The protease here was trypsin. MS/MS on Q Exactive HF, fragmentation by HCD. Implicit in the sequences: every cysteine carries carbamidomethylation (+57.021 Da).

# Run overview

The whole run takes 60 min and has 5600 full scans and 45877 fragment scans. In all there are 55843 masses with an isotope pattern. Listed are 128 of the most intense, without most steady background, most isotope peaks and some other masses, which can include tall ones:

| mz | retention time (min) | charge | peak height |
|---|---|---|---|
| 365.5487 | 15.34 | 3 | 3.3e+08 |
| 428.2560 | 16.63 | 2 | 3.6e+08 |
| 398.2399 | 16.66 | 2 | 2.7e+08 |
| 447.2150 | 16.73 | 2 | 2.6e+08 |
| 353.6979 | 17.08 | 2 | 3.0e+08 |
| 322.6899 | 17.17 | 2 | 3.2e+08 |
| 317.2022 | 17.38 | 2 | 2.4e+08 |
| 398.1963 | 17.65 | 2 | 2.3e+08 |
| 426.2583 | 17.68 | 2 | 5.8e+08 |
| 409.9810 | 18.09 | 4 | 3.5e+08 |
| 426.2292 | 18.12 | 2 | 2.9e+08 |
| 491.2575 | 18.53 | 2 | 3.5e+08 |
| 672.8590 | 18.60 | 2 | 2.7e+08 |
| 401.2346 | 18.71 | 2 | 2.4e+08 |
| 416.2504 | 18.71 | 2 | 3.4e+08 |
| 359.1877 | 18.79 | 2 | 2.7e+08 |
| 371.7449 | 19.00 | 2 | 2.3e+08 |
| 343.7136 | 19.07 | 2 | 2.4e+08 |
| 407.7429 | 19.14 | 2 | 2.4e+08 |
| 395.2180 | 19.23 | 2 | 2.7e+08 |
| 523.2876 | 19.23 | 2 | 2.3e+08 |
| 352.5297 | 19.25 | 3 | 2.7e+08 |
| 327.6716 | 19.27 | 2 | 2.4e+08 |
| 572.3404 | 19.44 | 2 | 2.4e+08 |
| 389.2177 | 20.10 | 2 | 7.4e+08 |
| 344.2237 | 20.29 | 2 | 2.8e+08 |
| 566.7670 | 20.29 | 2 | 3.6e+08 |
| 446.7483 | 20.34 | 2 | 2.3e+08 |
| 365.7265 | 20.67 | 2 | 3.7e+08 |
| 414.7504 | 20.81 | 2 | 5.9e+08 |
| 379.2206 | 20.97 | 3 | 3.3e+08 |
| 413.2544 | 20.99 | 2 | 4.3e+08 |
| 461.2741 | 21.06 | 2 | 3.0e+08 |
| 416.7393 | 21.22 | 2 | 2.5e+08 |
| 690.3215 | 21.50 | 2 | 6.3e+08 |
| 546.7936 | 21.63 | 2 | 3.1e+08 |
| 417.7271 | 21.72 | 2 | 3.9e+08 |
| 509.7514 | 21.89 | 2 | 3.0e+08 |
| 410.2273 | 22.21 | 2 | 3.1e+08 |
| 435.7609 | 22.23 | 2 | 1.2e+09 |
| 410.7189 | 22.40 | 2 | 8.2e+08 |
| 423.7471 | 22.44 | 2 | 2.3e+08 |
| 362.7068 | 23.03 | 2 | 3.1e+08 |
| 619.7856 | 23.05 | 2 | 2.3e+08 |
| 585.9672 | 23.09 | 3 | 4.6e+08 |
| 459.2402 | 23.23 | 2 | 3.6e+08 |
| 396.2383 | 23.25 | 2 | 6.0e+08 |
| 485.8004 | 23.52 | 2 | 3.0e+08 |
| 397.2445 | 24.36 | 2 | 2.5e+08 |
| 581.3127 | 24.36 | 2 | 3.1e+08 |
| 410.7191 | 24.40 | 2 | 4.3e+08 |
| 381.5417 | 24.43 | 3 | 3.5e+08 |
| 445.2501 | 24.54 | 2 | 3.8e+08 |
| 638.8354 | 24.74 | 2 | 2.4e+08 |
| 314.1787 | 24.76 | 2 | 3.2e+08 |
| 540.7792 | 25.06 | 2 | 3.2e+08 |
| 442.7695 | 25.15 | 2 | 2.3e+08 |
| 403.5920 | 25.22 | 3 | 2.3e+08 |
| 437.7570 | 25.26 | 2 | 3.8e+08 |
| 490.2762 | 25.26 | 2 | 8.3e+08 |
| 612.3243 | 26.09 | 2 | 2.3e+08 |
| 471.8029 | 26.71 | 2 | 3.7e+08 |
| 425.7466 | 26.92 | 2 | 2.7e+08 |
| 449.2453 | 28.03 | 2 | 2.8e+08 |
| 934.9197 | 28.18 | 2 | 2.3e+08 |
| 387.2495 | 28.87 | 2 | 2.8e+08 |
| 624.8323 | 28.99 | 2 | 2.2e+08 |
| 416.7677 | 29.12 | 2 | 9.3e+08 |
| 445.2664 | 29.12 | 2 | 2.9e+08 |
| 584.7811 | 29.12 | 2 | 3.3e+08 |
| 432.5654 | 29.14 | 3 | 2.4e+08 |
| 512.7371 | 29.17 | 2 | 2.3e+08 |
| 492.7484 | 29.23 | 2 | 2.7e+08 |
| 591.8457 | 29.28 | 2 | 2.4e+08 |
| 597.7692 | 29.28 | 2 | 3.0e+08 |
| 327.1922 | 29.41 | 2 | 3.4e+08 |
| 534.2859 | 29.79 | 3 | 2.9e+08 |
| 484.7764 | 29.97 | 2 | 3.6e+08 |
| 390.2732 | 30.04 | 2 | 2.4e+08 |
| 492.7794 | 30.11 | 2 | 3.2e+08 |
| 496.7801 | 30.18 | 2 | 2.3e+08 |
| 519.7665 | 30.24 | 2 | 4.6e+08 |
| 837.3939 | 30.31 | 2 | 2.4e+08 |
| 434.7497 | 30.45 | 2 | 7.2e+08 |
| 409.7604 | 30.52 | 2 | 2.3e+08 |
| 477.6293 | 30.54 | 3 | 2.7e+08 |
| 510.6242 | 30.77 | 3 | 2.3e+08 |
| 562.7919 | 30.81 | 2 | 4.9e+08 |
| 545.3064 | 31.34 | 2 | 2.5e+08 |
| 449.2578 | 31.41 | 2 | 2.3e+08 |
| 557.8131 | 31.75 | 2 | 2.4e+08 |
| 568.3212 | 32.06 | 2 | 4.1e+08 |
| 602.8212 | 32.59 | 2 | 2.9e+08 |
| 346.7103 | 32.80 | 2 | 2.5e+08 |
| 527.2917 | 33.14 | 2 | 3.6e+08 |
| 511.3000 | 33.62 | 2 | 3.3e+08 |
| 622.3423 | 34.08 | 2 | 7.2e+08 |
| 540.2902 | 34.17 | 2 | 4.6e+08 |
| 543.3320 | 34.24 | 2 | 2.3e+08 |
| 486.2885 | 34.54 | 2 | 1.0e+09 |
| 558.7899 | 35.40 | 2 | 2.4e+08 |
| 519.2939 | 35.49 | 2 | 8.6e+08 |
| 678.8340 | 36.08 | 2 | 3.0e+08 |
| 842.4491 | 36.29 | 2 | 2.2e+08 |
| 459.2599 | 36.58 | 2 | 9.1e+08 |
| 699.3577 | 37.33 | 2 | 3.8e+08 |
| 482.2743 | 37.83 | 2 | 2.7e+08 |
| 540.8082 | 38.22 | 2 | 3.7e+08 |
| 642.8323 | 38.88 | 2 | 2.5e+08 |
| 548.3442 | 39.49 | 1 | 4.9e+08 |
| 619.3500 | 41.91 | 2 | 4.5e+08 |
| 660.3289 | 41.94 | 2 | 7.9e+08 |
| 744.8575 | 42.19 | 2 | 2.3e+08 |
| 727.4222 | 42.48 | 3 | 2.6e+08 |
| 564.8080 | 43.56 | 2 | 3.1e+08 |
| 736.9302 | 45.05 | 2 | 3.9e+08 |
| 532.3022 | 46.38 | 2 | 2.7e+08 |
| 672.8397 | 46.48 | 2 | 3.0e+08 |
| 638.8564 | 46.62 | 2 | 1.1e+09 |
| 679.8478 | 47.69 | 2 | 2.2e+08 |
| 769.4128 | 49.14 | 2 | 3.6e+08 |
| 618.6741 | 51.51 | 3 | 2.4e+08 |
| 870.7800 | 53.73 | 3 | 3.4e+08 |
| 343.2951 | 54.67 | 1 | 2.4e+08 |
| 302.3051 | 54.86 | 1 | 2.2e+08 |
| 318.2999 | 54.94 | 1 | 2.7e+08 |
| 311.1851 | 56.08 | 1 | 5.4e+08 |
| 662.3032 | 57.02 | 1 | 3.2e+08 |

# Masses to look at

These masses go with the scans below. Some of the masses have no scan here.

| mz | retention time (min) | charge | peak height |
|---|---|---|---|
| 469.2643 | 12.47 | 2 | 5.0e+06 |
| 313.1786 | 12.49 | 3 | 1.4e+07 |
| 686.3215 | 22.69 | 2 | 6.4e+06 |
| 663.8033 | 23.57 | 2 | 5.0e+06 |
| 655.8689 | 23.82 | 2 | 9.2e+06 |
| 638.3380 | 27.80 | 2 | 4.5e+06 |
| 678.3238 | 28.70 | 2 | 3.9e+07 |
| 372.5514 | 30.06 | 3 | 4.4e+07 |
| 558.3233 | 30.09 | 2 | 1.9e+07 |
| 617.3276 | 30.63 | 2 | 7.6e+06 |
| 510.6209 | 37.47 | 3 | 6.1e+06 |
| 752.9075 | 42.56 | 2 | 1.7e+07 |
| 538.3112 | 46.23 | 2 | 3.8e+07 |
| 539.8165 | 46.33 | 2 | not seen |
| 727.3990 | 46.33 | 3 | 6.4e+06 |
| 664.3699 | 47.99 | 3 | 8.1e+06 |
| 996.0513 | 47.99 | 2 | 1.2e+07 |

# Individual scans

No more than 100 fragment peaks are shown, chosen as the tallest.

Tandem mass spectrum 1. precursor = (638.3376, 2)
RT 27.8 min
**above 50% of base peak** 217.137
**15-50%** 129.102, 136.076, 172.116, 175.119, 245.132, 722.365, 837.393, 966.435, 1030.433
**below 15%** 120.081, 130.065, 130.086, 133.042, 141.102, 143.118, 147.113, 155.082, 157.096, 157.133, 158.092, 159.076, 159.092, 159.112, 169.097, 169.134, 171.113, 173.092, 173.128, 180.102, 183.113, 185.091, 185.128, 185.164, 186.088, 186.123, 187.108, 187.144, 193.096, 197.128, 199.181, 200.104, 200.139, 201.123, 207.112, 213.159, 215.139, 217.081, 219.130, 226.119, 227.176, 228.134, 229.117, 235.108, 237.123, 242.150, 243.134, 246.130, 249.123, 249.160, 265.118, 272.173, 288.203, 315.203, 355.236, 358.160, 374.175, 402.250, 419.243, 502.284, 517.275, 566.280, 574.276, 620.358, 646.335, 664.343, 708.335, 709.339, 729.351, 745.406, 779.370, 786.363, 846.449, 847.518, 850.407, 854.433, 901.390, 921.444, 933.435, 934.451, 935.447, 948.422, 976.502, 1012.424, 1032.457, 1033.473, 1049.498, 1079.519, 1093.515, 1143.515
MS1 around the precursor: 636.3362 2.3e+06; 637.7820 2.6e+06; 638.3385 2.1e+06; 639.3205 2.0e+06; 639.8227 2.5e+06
Putative peptide: unassigned

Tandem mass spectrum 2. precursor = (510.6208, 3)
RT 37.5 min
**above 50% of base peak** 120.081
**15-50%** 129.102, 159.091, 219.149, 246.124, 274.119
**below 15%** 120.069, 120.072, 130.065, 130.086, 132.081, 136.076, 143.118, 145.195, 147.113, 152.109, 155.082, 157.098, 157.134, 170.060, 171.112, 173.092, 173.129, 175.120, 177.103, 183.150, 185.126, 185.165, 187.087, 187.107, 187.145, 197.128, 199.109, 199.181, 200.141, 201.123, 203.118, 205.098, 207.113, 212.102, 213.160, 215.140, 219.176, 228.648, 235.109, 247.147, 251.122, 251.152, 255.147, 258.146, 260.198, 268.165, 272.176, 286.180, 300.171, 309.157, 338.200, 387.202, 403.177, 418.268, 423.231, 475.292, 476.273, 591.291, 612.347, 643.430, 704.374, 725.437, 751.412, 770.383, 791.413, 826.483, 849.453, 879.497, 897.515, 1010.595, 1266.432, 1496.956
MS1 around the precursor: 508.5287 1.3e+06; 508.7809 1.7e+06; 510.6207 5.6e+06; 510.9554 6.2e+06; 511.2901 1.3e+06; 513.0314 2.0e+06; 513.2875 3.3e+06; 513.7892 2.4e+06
Putative peptide: VFSWLATLHGGTIK - confident
Peak labels:
m/z 147.113: y1
m/z 260.198: y2
m/z 418.268: y4
m/z 475.292: y5
m/z 612.347: y6
m/z 725.437: y7
m/z 826.483: y8
m/z 897.515: y9
m/z 1010.595: y10
m/z 247.147: b2
m/z 704.374: b6
m/z 129.102: y1-18
m/z 130.086: y1-17
m/z 201.123: y4-17(2+)
m/z 879.497: y9-18
m/z 219.149: a2
m/z 155.082: int(AT-18)
m/z 173.092: int(AT)
m/z 187.145: int(TL-28)
m/z 197.128: int(TL-18)
m/z 207.113: int(FS-28)
m/z 215.140: int(TL)
m/z 235.109: int(FS)
m/z 246.124: int(SW-28)
m/z 251.152: int(LH)
m/z 268.165: int(LAT-18)
m/z 272.176: int(WL-28)
m/z 274.119: int(SW)
m/z 286.180: int(LAT)
m/z 300.171: int(WL)
m/z 387.202: int(SWL)
m/z 120.081: imm(F)
m/z 159.091: imm(W)

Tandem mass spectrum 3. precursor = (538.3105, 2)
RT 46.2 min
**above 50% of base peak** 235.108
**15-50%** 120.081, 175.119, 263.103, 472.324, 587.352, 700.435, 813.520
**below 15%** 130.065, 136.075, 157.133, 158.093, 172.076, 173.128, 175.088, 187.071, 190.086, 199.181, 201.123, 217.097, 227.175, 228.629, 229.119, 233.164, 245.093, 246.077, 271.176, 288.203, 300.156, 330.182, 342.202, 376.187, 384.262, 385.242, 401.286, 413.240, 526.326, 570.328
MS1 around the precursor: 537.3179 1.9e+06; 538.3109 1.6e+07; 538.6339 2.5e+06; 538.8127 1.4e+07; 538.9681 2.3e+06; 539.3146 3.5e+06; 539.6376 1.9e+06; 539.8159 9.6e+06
Putative peptide: DFLIDAILR - confident
Peak labels:
m/z 175.119: y1
m/z 288.203: y2
m/z 401.286: y3
m/z 472.324: y4
m/z 587.352: y5
m/z 700.435: y6
m/z 813.520: y7
m/z 263.103: b2
m/z 376.187: b3
m/z 158.093: y1-17
m/z 271.176: y2-17
m/z 384.262: y3-17
m/z 570.328: y5-17
m/z 245.093: b2-18
m/z 235.108: a2
m/z 187.071: int(DA)
m/z 199.181: int(LI-28)
m/z 201.123: int(ID-28)
m/z 227.175: int(LI)
m/z 229.119: int(ID)
m/z 300.156: int(IDA)
m/z 342.202: int(LID)
m/z 413.240: int(LIDA)
m/z 120.081: imm(F)

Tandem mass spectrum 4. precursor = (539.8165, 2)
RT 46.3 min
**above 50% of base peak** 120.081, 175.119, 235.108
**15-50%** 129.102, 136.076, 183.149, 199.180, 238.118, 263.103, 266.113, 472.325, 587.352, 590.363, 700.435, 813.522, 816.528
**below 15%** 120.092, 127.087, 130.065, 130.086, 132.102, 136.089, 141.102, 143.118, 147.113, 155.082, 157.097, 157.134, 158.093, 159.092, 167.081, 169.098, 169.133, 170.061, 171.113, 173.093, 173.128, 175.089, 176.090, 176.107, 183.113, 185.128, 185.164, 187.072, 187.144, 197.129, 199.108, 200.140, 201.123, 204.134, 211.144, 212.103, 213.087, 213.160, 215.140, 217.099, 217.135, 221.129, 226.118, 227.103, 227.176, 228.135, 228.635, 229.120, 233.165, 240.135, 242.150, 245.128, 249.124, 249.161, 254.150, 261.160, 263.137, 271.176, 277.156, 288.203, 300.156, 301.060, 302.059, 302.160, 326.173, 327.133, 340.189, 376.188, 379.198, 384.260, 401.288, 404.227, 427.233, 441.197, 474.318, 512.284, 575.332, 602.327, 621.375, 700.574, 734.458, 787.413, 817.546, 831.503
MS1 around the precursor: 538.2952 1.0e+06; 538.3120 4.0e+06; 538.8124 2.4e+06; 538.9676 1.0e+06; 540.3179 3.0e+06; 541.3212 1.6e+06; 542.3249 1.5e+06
Putative peptide: DFLIDAILR selected as M+3 - confident
Peak labels:
m/z 175.119: y1
m/z 288.203: y2
m/z 401.288: y3
m/z 472.325: y4
m/z 587.352: y5
m/z 700.435: y6
m/z 813.522: y7
m/z 263.103: b2
m/z 376.188: b3
m/z 158.093: y1-17
m/z 271.176: y2-17
m/z 384.260: y3-17
m/z 235.108: a2
m/z 157.134: int(AI-28)
m/z 185.128: int(AI)
m/z 187.072: int(DA)
m/z 199.180: int(LI-28)
m/z 201.123: int(ID-28)
m/z 227.176: int(LI)
m/z 229.120: int(ID)
m/z 233.165: int(FL-28)
m/z 261.160: int(FL)
m/z 300.156: int(IDA)
m/z 120.081: imm(F)

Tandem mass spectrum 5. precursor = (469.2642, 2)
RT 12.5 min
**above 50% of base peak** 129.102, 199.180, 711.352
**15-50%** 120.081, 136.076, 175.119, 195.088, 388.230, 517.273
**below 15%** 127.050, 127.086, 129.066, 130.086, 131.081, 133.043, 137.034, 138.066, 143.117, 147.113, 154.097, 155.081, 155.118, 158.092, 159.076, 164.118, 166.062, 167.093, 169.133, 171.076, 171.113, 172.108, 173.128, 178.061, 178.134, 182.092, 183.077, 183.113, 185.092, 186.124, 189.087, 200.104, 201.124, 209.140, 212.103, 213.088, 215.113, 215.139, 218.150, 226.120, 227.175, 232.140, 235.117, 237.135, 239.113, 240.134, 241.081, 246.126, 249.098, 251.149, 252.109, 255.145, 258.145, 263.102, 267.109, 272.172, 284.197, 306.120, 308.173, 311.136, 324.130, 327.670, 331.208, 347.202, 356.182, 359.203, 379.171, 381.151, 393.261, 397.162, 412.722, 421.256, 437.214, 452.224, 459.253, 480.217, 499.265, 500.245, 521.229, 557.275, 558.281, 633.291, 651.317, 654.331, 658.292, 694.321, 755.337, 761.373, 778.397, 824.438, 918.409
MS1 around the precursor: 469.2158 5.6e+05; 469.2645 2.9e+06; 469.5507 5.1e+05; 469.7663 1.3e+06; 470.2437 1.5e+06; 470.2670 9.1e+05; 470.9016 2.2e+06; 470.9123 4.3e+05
Putative peptide: LLGHQNQK - probable
Peak labels:
m/z 147.113: y1
m/z 517.273: y4
m/z 654.331: y5
m/z 327.670: y5(2+)
m/z 711.352: y6
m/z 356.182: y6(2+)
m/z 824.438: y7
m/z 412.722: y7(2+)
m/z 227.175: b2
m/z 284.197: b3
m/z 421.256: b4
m/z 129.102: y1-18
m/z 130.086: y1-17
m/z 258.145: y2-17
m/z 499.265: y4-18
m/z 500.245: y4-17
m/z 694.321: y6-17
m/z 199.180: a2
m/z 393.261: a4
m/z 308.173: int(LGH)

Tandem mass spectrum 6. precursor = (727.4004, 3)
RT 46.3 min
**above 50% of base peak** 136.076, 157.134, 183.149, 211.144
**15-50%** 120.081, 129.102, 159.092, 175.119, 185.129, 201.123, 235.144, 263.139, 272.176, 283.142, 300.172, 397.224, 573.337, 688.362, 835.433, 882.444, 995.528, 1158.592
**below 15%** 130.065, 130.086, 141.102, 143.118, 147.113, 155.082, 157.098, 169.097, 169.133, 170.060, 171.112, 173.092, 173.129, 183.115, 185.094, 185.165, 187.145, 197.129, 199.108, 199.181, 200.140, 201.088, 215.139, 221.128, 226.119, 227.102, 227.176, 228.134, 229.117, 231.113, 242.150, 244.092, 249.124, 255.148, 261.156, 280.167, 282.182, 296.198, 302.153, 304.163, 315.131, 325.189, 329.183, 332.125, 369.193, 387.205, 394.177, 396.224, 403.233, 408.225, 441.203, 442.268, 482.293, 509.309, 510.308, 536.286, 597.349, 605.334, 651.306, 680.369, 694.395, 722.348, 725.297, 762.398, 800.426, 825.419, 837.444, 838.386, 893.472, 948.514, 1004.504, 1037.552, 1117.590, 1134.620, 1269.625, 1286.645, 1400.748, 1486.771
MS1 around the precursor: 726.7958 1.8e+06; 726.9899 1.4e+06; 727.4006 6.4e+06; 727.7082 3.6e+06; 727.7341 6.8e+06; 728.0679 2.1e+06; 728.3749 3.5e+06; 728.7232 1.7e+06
Putative peptide: ALPLWLSLQYLGHDGIVER - confident
Peak labels:
m/z 175.119: y1
m/z 304.163: y2
m/z 403.233: y3
m/z 573.337: y5
m/z 688.362: y6
m/z 825.419: y7
m/z 882.444: y8
m/z 995.528: y9
m/z 1158.592: y10
m/z 1286.645: y11
m/z 1486.771: y13
m/z 800.426: y14(2+)
m/z 893.472: y15(2+)
m/z 185.129: b2
m/z 282.182: b3
m/z 1269.625: y11-17
m/z 157.134: a2
m/z 329.183: int(SLQ)
m/z 369.193: int(WLS-18)
m/z 387.205: int(WLS)
m/z 397.224: int(PLW)
m/z 442.268: int(LSLQ)
m/z 510.308: int(LPLW)
m/z 136.076: imm(Y)
m/z 159.092: imm(W)

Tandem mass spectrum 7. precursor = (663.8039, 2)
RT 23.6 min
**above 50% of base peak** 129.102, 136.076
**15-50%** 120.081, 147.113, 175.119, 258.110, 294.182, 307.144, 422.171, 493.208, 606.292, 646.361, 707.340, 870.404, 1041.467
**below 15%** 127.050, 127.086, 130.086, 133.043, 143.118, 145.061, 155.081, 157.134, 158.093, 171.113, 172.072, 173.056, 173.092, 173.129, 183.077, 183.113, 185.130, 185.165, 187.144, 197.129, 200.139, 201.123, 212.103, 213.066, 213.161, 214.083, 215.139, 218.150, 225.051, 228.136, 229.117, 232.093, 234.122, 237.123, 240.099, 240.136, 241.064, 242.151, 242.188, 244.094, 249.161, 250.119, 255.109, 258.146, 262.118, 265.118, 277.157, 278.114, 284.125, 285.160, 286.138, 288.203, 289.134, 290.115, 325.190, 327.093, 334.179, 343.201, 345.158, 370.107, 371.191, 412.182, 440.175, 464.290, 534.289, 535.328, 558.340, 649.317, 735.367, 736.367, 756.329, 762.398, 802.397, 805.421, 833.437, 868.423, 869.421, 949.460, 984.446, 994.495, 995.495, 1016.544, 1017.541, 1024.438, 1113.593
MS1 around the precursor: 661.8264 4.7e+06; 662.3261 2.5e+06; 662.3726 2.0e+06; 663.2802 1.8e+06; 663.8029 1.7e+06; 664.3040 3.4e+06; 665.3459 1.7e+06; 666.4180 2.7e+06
Putative peptide: GDLGNYTLADCK - confident
Peak labels:
m/z 147.113: y1
m/z 307.144: y2
m/z 422.171: y3
m/z 493.208: y4
m/z 606.292: y5
m/z 707.340: y6
m/z 870.404: y7
m/z 984.446: y8
m/z 1041.467: y9
m/z 173.056: b2
m/z 286.138: b3
m/z 129.102: y1-18
m/z 130.086: y1-17
m/z 289.134: y2-18
m/z 290.115: y2-17
m/z 1024.438: y9-17
m/z 440.175: b5-17
m/z 145.061: a2
m/z 258.146: a3
m/z 133.043: imm(C(cam))
m/z 136.076: imm(Y)

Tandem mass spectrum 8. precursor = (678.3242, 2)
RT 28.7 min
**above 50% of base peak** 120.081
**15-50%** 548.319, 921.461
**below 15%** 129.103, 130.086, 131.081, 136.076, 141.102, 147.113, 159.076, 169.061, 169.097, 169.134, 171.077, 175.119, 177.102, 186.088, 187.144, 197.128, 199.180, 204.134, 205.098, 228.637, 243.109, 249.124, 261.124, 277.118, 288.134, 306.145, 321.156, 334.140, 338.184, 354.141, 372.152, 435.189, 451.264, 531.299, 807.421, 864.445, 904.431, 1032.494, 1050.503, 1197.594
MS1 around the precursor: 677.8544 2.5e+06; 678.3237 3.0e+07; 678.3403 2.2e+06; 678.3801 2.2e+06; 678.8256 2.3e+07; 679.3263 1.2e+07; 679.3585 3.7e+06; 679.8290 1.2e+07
Putative peptide: TGFEGGQMPLYR - confident
Peak labels:
m/z 175.119: y1
m/z 338.184: y2
m/z 451.264: y3
m/z 548.319: y4
m/z 807.421: y6
m/z 864.445: y7
m/z 921.461: y8
m/z 1050.503: y9
m/z 159.076: b2
m/z 306.145: b3
m/z 435.189: b4
m/z 321.156: y2-17
m/z 531.299: y4-17
m/z 904.431: y8-17
m/z 1032.494: y9-18
m/z 288.134: b3-18
m/z 131.081: a2
m/z 177.102: int(GF-28)
m/z 186.088: int(GQ)
m/z 205.098: int(GF)
m/z 243.109: int(GGQ)
m/z 249.124: int(FE-28)
m/z 277.118: int(FE)
m/z 334.140: int(GFE)
m/z 372.152: int(EGGQ)
m/z 120.081: imm(F)
m/z 136.076: imm(Y)

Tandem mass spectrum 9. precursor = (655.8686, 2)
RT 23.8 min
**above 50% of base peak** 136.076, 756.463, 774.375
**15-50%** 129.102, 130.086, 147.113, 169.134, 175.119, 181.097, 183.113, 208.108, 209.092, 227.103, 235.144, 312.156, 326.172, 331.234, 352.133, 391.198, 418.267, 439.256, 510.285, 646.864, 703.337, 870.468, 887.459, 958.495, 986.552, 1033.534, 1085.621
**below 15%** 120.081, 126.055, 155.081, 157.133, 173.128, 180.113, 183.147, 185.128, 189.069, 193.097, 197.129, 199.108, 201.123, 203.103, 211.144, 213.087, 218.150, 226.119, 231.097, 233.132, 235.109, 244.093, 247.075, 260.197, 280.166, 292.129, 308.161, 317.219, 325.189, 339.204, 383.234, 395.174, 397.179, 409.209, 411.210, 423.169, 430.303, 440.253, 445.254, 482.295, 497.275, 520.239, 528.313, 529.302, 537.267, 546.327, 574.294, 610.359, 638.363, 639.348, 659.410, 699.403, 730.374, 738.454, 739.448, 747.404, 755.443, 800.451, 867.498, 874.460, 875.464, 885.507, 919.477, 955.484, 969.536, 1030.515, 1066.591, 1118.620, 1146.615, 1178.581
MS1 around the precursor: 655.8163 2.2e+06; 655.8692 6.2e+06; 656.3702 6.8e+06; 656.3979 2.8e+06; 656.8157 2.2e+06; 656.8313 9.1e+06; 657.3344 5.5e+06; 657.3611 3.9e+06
Putative peptide: QPVTEPLQTGLK - confident
Peak labels:
m/z 147.113: y1
m/z 260.197: y2
m/z 317.219: y3
m/z 418.267: y4
m/z 546.327: y5
m/z 659.410: y6
m/z 756.463: y7
m/z 885.507: y8
m/z 986.552: y9
m/z 1085.621: y10
m/z 226.119: b2
m/z 325.189: b3
m/z 129.102: y1-18
m/z 130.086: y1-17
m/z 528.313: y5-18
m/z 529.302: y5-17
m/z 738.454: y7-18
m/z 867.498: y8-18
m/z 969.536: y9-17
m/z 208.108: b2-18
m/z 209.092: b2-17
m/z 308.161: b3-17
m/z 409.209: b4-17
m/z 537.267: b5-18
m/z 747.404: b7-18
m/z 875.464: b8-18
m/z 1033.534: b10-18
m/z 1146.615: b11-18
m/z 646.864: precursor-18(2+)
m/z 339.204: int(PLQ)
m/z 440.253: int(PLQT)
m/z 497.275: int(PLQTG)
m/z 610.359: int(PLQTGL)

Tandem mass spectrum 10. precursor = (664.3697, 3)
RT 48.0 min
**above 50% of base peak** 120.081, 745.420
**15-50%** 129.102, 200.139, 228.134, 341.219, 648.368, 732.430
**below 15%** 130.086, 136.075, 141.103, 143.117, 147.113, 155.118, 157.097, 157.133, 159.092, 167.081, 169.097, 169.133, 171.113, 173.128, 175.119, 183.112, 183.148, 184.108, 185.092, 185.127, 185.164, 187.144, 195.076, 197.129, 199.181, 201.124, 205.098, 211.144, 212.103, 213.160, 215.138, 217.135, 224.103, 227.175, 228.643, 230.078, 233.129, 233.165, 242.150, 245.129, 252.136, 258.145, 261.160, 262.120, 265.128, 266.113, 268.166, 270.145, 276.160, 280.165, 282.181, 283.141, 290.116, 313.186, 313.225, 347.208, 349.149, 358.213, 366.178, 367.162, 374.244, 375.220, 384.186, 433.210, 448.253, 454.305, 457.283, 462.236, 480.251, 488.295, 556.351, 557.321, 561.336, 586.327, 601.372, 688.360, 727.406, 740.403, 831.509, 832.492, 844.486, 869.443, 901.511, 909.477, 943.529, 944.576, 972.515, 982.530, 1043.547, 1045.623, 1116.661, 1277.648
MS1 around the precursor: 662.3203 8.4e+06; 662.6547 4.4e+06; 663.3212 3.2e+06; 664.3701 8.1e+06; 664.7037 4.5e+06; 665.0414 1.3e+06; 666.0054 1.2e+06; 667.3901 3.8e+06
Putative peptide: NLIIFLGDGFGVPSITATR - confident
Peak labels:
m/z 175.119: y1
m/z 347.208: y3
m/z 448.253: y4
m/z 561.336: y5
m/z 648.368: y6
m/z 745.420: y7
m/z 844.486: y8
m/z 901.511: y9
m/z 1277.648: y13
m/z 228.134: b2
m/z 341.219: b3
m/z 454.305: b4
m/z 601.372: b5
m/z 943.529: b9
m/z 727.406: y7-18
m/z 200.139: a2
m/z 313.225: a3
m/z 129.102: int(GV-28)
m/z 143.117: int(LG-28)
m/z 157.097: int(GV)
m/z 167.081: int(PS-18)
m/z 169.133: int(VP-28)
m/z 171.113: int(LG)
m/z 173.128: int(SI-28)
m/z 183.112: int(SI-18)
m/z 185.092: int(PS)
m/z 187.144: int(IT-28)
m/z 197.129: int(VP)
m/z 199.181: int(LI-28)
m/z 201.124: int(SI)
m/z 205.098: int(GF)
m/z 215.138: int(IT)
m/z 227.175: int(LI)
m/z 230.078: int(GDG)
m/z 233.165: int(IF-28)
m/z 261.160: int(IF)
m/z 262.120: int(GFG)
m/z 374.244: int(IIF)
m/z 433.210: int(FLGD)
m/z 120.081: imm(F)

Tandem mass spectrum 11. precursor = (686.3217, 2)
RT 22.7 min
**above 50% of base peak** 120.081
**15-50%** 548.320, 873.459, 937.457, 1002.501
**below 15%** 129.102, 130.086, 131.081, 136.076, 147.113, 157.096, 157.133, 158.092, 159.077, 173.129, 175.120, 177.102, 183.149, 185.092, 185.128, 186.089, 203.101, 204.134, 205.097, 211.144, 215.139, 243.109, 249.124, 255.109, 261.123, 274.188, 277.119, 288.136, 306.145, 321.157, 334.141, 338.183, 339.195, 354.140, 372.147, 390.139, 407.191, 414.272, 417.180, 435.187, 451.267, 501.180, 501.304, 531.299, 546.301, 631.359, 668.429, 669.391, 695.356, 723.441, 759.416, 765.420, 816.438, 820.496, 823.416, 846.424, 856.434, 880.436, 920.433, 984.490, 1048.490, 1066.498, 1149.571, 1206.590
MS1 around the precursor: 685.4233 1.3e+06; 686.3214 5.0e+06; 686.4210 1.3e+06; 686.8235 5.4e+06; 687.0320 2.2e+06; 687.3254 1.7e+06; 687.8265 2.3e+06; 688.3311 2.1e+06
Compared with scan 8, this peptide measures about 15.99 Da heavier. Shared peaks include that scan's b2, b3, b4, y1, y2, y3 and y4. Shifted by that mass: scan 8's y6 to 823.416, y7 to 880.436, y8 to 937.457, y9 to 1066.498.
Putative peptide: TGFEGGQM[Oxidation]PLYR - confident
Peak labels:
m/z 175.120: y1
m/z 338.183: y2
m/z 451.267: y3
m/z 548.320: y4
m/z 695.356: y5
m/z 823.416: y6
m/z 880.436: y7
m/z 937.457: y8
m/z 1066.498: y9
m/z 159.077: b2
m/z 306.145: b3
m/z 435.187: b4
m/z 158.092: y1-17
m/z 321.157: y2-17
m/z 631.359: y5-64
m/z 759.416: y6-64
m/z 816.438: y7-64
m/z 873.459: y8-64
m/z 920.433: y8-17
m/z 1002.501: y9-64
m/z 1048.490: y9-18
m/z 1149.571: y10-64
m/z 1206.590: y11-64
m/z 288.136: b3-18
m/z 417.180: b4-18
m/z 131.081: a2
m/z 407.191: a4
m/z 177.102: int(GF-28)
m/z 183.149: int(PL-28)
m/z 186.089: int(GQ)
m/z 205.097: int(GF)
m/z 211.144: int(PL)
m/z 243.109: int(GGQ)
m/z 249.124: int(FE-28)
m/z 277.119: int(FE)
m/z 334.141: int(GFE)
m/z 120.081: imm(F)
m/z 136.076: imm(Y)

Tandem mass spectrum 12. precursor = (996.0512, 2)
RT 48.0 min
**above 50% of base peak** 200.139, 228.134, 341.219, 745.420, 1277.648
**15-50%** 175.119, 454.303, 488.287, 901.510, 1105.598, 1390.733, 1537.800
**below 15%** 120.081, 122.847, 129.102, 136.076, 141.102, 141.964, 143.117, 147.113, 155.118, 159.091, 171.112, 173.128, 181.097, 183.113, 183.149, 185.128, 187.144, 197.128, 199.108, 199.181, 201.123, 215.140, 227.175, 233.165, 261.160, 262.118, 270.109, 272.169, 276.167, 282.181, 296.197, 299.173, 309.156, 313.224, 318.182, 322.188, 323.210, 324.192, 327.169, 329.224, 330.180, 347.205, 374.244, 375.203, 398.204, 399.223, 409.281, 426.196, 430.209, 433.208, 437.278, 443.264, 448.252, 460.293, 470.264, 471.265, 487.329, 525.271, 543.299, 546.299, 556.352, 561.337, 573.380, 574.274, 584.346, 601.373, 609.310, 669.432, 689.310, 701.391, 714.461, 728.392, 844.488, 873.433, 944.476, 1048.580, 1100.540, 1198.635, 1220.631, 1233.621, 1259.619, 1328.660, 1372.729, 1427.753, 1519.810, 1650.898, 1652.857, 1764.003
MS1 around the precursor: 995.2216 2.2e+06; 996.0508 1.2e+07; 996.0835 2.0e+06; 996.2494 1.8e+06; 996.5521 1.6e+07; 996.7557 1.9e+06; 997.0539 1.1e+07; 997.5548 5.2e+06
The same neutral mass as scan 10, at another charge and at about the same time. Recurring here: that scan's y1, y3, y4, y5, y7, y8, y9 and y13.
Putative peptide: NLIIFLGDGFGVPSITATR - confident
Peak labels:
m/z 175.119: y1
m/z 276.167: y2
m/z 347.205: y3
m/z 448.252: y4
m/z 561.337: y5
m/z 745.420: y7
m/z 844.488: y8
m/z 901.510: y9
m/z 1048.580: y10
m/z 1105.598: y11
m/z 1220.631: y12
m/z 1277.648: y13
m/z 1390.733: y14
m/z 1537.800: y15
m/z 1650.898: y16
m/z 228.134: b2
m/z 341.219: b3
m/z 454.303: b4
m/z 601.373: b5
m/z 714.461: b6
m/z 330.180: y3-17
m/z 728.392: y7-17
m/z 1372.729: y14-18
m/z 323.210: b3-18
m/z 324.192: b3-17
m/z 437.278: b4-17
m/z 584.346: b5-17
m/z 200.139: a2
m/z 313.224: a3
m/z 573.380: a5
m/z 143.117: int(LG-28)
m/z 171.112: int(LG)
m/z 173.128: int(SI-28)
m/z 183.113: int(SI-18)
m/z 187.144: int(IT-28)
m/z 197.128: int(VP)
m/z 199.181: int(LI-28)
m/z 201.123: int(SI)
m/z 215.140: int(IT)
m/z 227.175: int(LI)
m/z 233.165: int(IF-28)
m/z 261.160: int(IF)
m/z 262.118: int(GFG)
m/z 318.182: int(FLG)
m/z 374.244: int(IIF)
m/z 399.223: int(PSIT)
m/z 433.208: int(FLGD)
m/z 470.264: int(PSITA)
m/z 487.329: int(LIIF)
m/z 120.081: imm(F)

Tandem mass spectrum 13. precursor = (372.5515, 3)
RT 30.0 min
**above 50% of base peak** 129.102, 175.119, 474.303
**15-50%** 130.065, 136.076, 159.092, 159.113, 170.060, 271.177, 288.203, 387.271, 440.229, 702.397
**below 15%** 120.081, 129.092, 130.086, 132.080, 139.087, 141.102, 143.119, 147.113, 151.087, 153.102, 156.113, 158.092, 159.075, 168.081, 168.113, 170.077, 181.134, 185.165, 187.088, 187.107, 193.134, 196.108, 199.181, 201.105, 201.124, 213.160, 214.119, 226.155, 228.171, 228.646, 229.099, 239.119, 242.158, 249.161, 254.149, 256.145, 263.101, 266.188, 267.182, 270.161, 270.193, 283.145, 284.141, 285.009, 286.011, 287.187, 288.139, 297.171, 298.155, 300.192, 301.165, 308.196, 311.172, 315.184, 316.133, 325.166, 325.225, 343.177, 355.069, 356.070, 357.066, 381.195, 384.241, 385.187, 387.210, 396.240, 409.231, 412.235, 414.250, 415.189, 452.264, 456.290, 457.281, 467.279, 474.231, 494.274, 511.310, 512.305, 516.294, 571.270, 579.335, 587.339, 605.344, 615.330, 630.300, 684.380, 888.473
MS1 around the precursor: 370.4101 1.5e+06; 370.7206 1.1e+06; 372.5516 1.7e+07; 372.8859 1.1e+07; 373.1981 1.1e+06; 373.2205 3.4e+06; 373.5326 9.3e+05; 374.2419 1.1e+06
Putative peptide: VKWPMSVIR - confident
Peak labels:
m/z 175.119: y1
m/z 288.203: y2
m/z 387.271: y3
m/z 474.303: y4
m/z 605.344: y5
m/z 702.397: y6
m/z 888.473: y7
m/z 228.171: b2
m/z 414.250: b3
m/z 158.092: y1-17
m/z 270.193: y2-18
m/z 271.177: y2-17
m/z 456.290: y4-18
m/z 457.281: y4-17
m/z 587.339: y5-18
m/z 684.380: y6-18
m/z 396.240: b3-18
m/z 494.274: b4-17
m/z 159.113: int(SV-28)
m/z 185.165: int(VI-28)
m/z 187.107: int(SV)
m/z 201.105: int(PM-28)
m/z 213.160: int(VI)
m/z 229.099: int(PM)
m/z 256.145: int(WP-28)
m/z 284.141: int(WP)
m/z 287.187: int(KW-28)
m/z 300.192: int(SVI)
m/z 315.184: int(KW)
m/z 316.133: int(PMS)
m/z 412.235: int(KWP)
m/z 159.092: imm(W)

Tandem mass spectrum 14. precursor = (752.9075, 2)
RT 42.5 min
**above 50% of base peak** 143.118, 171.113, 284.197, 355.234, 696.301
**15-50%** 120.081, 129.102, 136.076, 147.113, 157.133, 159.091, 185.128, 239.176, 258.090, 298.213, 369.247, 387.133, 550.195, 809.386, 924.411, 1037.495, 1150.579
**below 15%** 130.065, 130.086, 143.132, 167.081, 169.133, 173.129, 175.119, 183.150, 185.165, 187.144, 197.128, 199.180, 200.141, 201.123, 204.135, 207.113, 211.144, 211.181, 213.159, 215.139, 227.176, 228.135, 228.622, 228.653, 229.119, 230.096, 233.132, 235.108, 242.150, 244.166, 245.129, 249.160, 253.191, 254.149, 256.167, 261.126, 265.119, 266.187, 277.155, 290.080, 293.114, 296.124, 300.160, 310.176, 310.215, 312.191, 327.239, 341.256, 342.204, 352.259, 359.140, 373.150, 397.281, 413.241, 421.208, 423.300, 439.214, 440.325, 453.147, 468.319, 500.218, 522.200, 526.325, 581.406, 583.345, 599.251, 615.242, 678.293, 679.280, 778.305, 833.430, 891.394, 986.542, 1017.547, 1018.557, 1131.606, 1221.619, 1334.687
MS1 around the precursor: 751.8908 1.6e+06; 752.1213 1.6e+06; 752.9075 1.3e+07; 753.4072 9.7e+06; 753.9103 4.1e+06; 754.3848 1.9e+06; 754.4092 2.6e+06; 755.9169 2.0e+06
Putative peptide: AVLALLDLPCEYK - confident
Peak labels:
m/z 147.113: y1
m/z 310.176: y2
m/z 439.214: y3
m/z 599.251: y4
m/z 696.301: y5
m/z 809.386: y6
m/z 924.411: y7
m/z 1037.495: y8
m/z 1150.579: y9
m/z 1221.619: y10
m/z 171.113: b2
m/z 284.197: b3
m/z 355.234: b4
m/z 468.319: b5
m/z 581.406: b6
m/z 129.102: y1-18
m/z 130.086: y1-17
m/z 421.208: y3-18
m/z 678.293: y5-18
m/z 679.280: y5-17
m/z 266.187: b3-18
m/z 143.118: a2
m/z 327.239: a4
m/z 440.325: a5
m/z 157.133: int(LA-28)
m/z 183.150: int(LP-28)
m/z 185.128: int(LA)
m/z 185.165: int(VL-28)
m/z 199.180: int(LL-28)
m/z 201.123: int(LD-28)
m/z 211.144: int(LP)
m/z 213.159: int(VL)
m/z 227.176: int(LL)
m/z 229.119: int(LD)
m/z 230.096: int(PC-28)
m/z 258.090: int(PC)
m/z 265.119: int(EY-28)
m/z 290.080: int(CE)
m/z 293.114: int(EY)
m/z 298.213: int(LAL)
m/z 342.204: int(LLD)
m/z 387.133: int(PCE)
m/z 397.281: int(VLAL)
m/z 413.241: int(ALLD)
m/z 453.147: int(CEY)
m/z 500.218: int(LPCE)
m/z 550.195: int(PCEY)
m/z 136.076: imm(Y)

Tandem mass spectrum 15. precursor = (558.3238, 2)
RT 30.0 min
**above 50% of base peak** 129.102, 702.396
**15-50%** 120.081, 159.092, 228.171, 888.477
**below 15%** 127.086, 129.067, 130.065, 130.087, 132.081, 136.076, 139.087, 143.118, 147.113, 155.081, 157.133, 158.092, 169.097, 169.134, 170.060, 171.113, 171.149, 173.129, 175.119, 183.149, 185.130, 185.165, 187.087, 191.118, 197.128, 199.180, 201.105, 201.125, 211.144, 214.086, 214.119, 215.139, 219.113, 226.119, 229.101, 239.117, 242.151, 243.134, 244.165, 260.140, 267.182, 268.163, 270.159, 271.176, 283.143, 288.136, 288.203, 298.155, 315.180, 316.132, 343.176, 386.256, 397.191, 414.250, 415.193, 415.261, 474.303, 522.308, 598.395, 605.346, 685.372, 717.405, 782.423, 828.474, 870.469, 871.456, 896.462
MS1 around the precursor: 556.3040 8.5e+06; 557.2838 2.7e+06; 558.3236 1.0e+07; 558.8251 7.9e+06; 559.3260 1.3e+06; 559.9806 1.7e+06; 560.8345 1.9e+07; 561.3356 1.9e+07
Same neutral mass as scan 13, in a different charge state and at about the same time. Shared peaks include that scan's b2, b3, y1, y2, y4, y5, y6 and y7.
Putative peptide: VKWPMSVIR - confident
Peak labels:
m/z 175.119: y1
m/z 288.203: y2
m/z 474.303: y4
m/z 605.346: y5
m/z 702.396: y6
m/z 888.477: y7
m/z 228.171: b2
m/z 414.250: b3
m/z 158.092: y1-17
m/z 271.176: y2-17
m/z 685.372: y6-17
m/z 870.469: y7-18
m/z 871.456: y7-17
m/z 211.144: b2-17
m/z 386.256: a3
m/z 201.105: int(PM-28)
m/z 229.101: int(PM)
m/z 315.180: int(KW)
m/z 316.132: int(PMS)
m/z 159.092: imm(W)

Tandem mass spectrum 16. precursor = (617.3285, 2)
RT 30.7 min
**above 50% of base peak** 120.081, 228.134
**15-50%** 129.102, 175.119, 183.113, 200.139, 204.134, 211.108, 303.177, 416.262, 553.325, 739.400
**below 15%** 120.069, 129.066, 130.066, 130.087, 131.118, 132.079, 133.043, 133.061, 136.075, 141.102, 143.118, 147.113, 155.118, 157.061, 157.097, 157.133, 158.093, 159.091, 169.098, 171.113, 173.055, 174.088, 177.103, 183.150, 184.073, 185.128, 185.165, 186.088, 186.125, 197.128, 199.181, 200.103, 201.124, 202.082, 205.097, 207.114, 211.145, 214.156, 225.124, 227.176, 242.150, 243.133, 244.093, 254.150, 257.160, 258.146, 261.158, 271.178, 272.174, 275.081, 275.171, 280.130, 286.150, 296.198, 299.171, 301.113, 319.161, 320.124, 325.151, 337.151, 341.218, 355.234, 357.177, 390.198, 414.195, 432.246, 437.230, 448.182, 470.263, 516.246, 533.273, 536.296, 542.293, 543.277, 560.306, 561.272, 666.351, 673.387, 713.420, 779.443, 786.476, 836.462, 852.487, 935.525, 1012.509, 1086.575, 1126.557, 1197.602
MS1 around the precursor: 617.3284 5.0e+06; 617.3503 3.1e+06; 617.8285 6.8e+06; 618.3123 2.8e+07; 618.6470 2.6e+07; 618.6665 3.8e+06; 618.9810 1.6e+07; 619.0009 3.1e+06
Putative peptide: FGDQILQIDGK - confident
Peak labels:
m/z 147.113: y1
m/z 204.134: y2
m/z 319.161: y3
m/z 432.246: y4
m/z 560.306: y5
m/z 673.387: y6
m/z 786.476: y7
m/z 1086.575: y10
m/z 205.097: b2
m/z 320.124: b3
m/z 448.182: b4
m/z 561.272: b5
m/z 129.102: y1-18
m/z 130.087: y1-17
m/z 186.125: y2-18
m/z 542.293: y5-18
m/z 543.277: y5-17
m/z 1012.509: b9-18
m/z 177.103: a2
m/z 533.273: a5
m/z 301.113: int(GDQ)
m/z 355.234: int(QIL)
m/z 357.177: int(DQI)
m/z 414.195: int(GDQI)
m/z 470.263: int(DQIL)
m/z 120.081: imm(F)
Probably co-isolated: INLNSNANCLWHIQR (3+), giving y1 175.119, b2 228.134, y2 303.177, b3 341.218, y3 416.262, y5 739.400, y6 852.487, y8 1126.557, y9 1197.602

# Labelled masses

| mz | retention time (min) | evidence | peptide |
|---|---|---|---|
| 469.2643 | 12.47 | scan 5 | LLGHQNQK |
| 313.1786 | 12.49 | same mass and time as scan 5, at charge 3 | LLGHQNQK |
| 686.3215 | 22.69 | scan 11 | TGFEGGQM[Oxidation]PLYR |
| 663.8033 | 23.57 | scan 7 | GDLGNYTLADCK |
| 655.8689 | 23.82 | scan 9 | QPVTEPLQTGLK |
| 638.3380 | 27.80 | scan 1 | not assigned |
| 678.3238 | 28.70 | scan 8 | TGFEGGQMPLYR |
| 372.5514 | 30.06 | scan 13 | VKWPMSVIR |
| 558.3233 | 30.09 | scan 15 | VKWPMSVIR |
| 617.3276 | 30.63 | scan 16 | FGDQILQIDGK |
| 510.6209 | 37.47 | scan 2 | VFSWLATLHGGTIK |
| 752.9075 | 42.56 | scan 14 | AVLALLDLPCEYK |
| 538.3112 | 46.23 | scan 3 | DFLIDAILR |
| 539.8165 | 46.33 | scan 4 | DFLIDAILR selected as M+3 |
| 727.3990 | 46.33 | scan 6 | ALPLWLSLQYLGHDGIVER |
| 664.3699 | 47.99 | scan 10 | NLIIFLGDGFGVPSITATR |
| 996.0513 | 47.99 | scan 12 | NLIIFLGDGFGVPSITATR |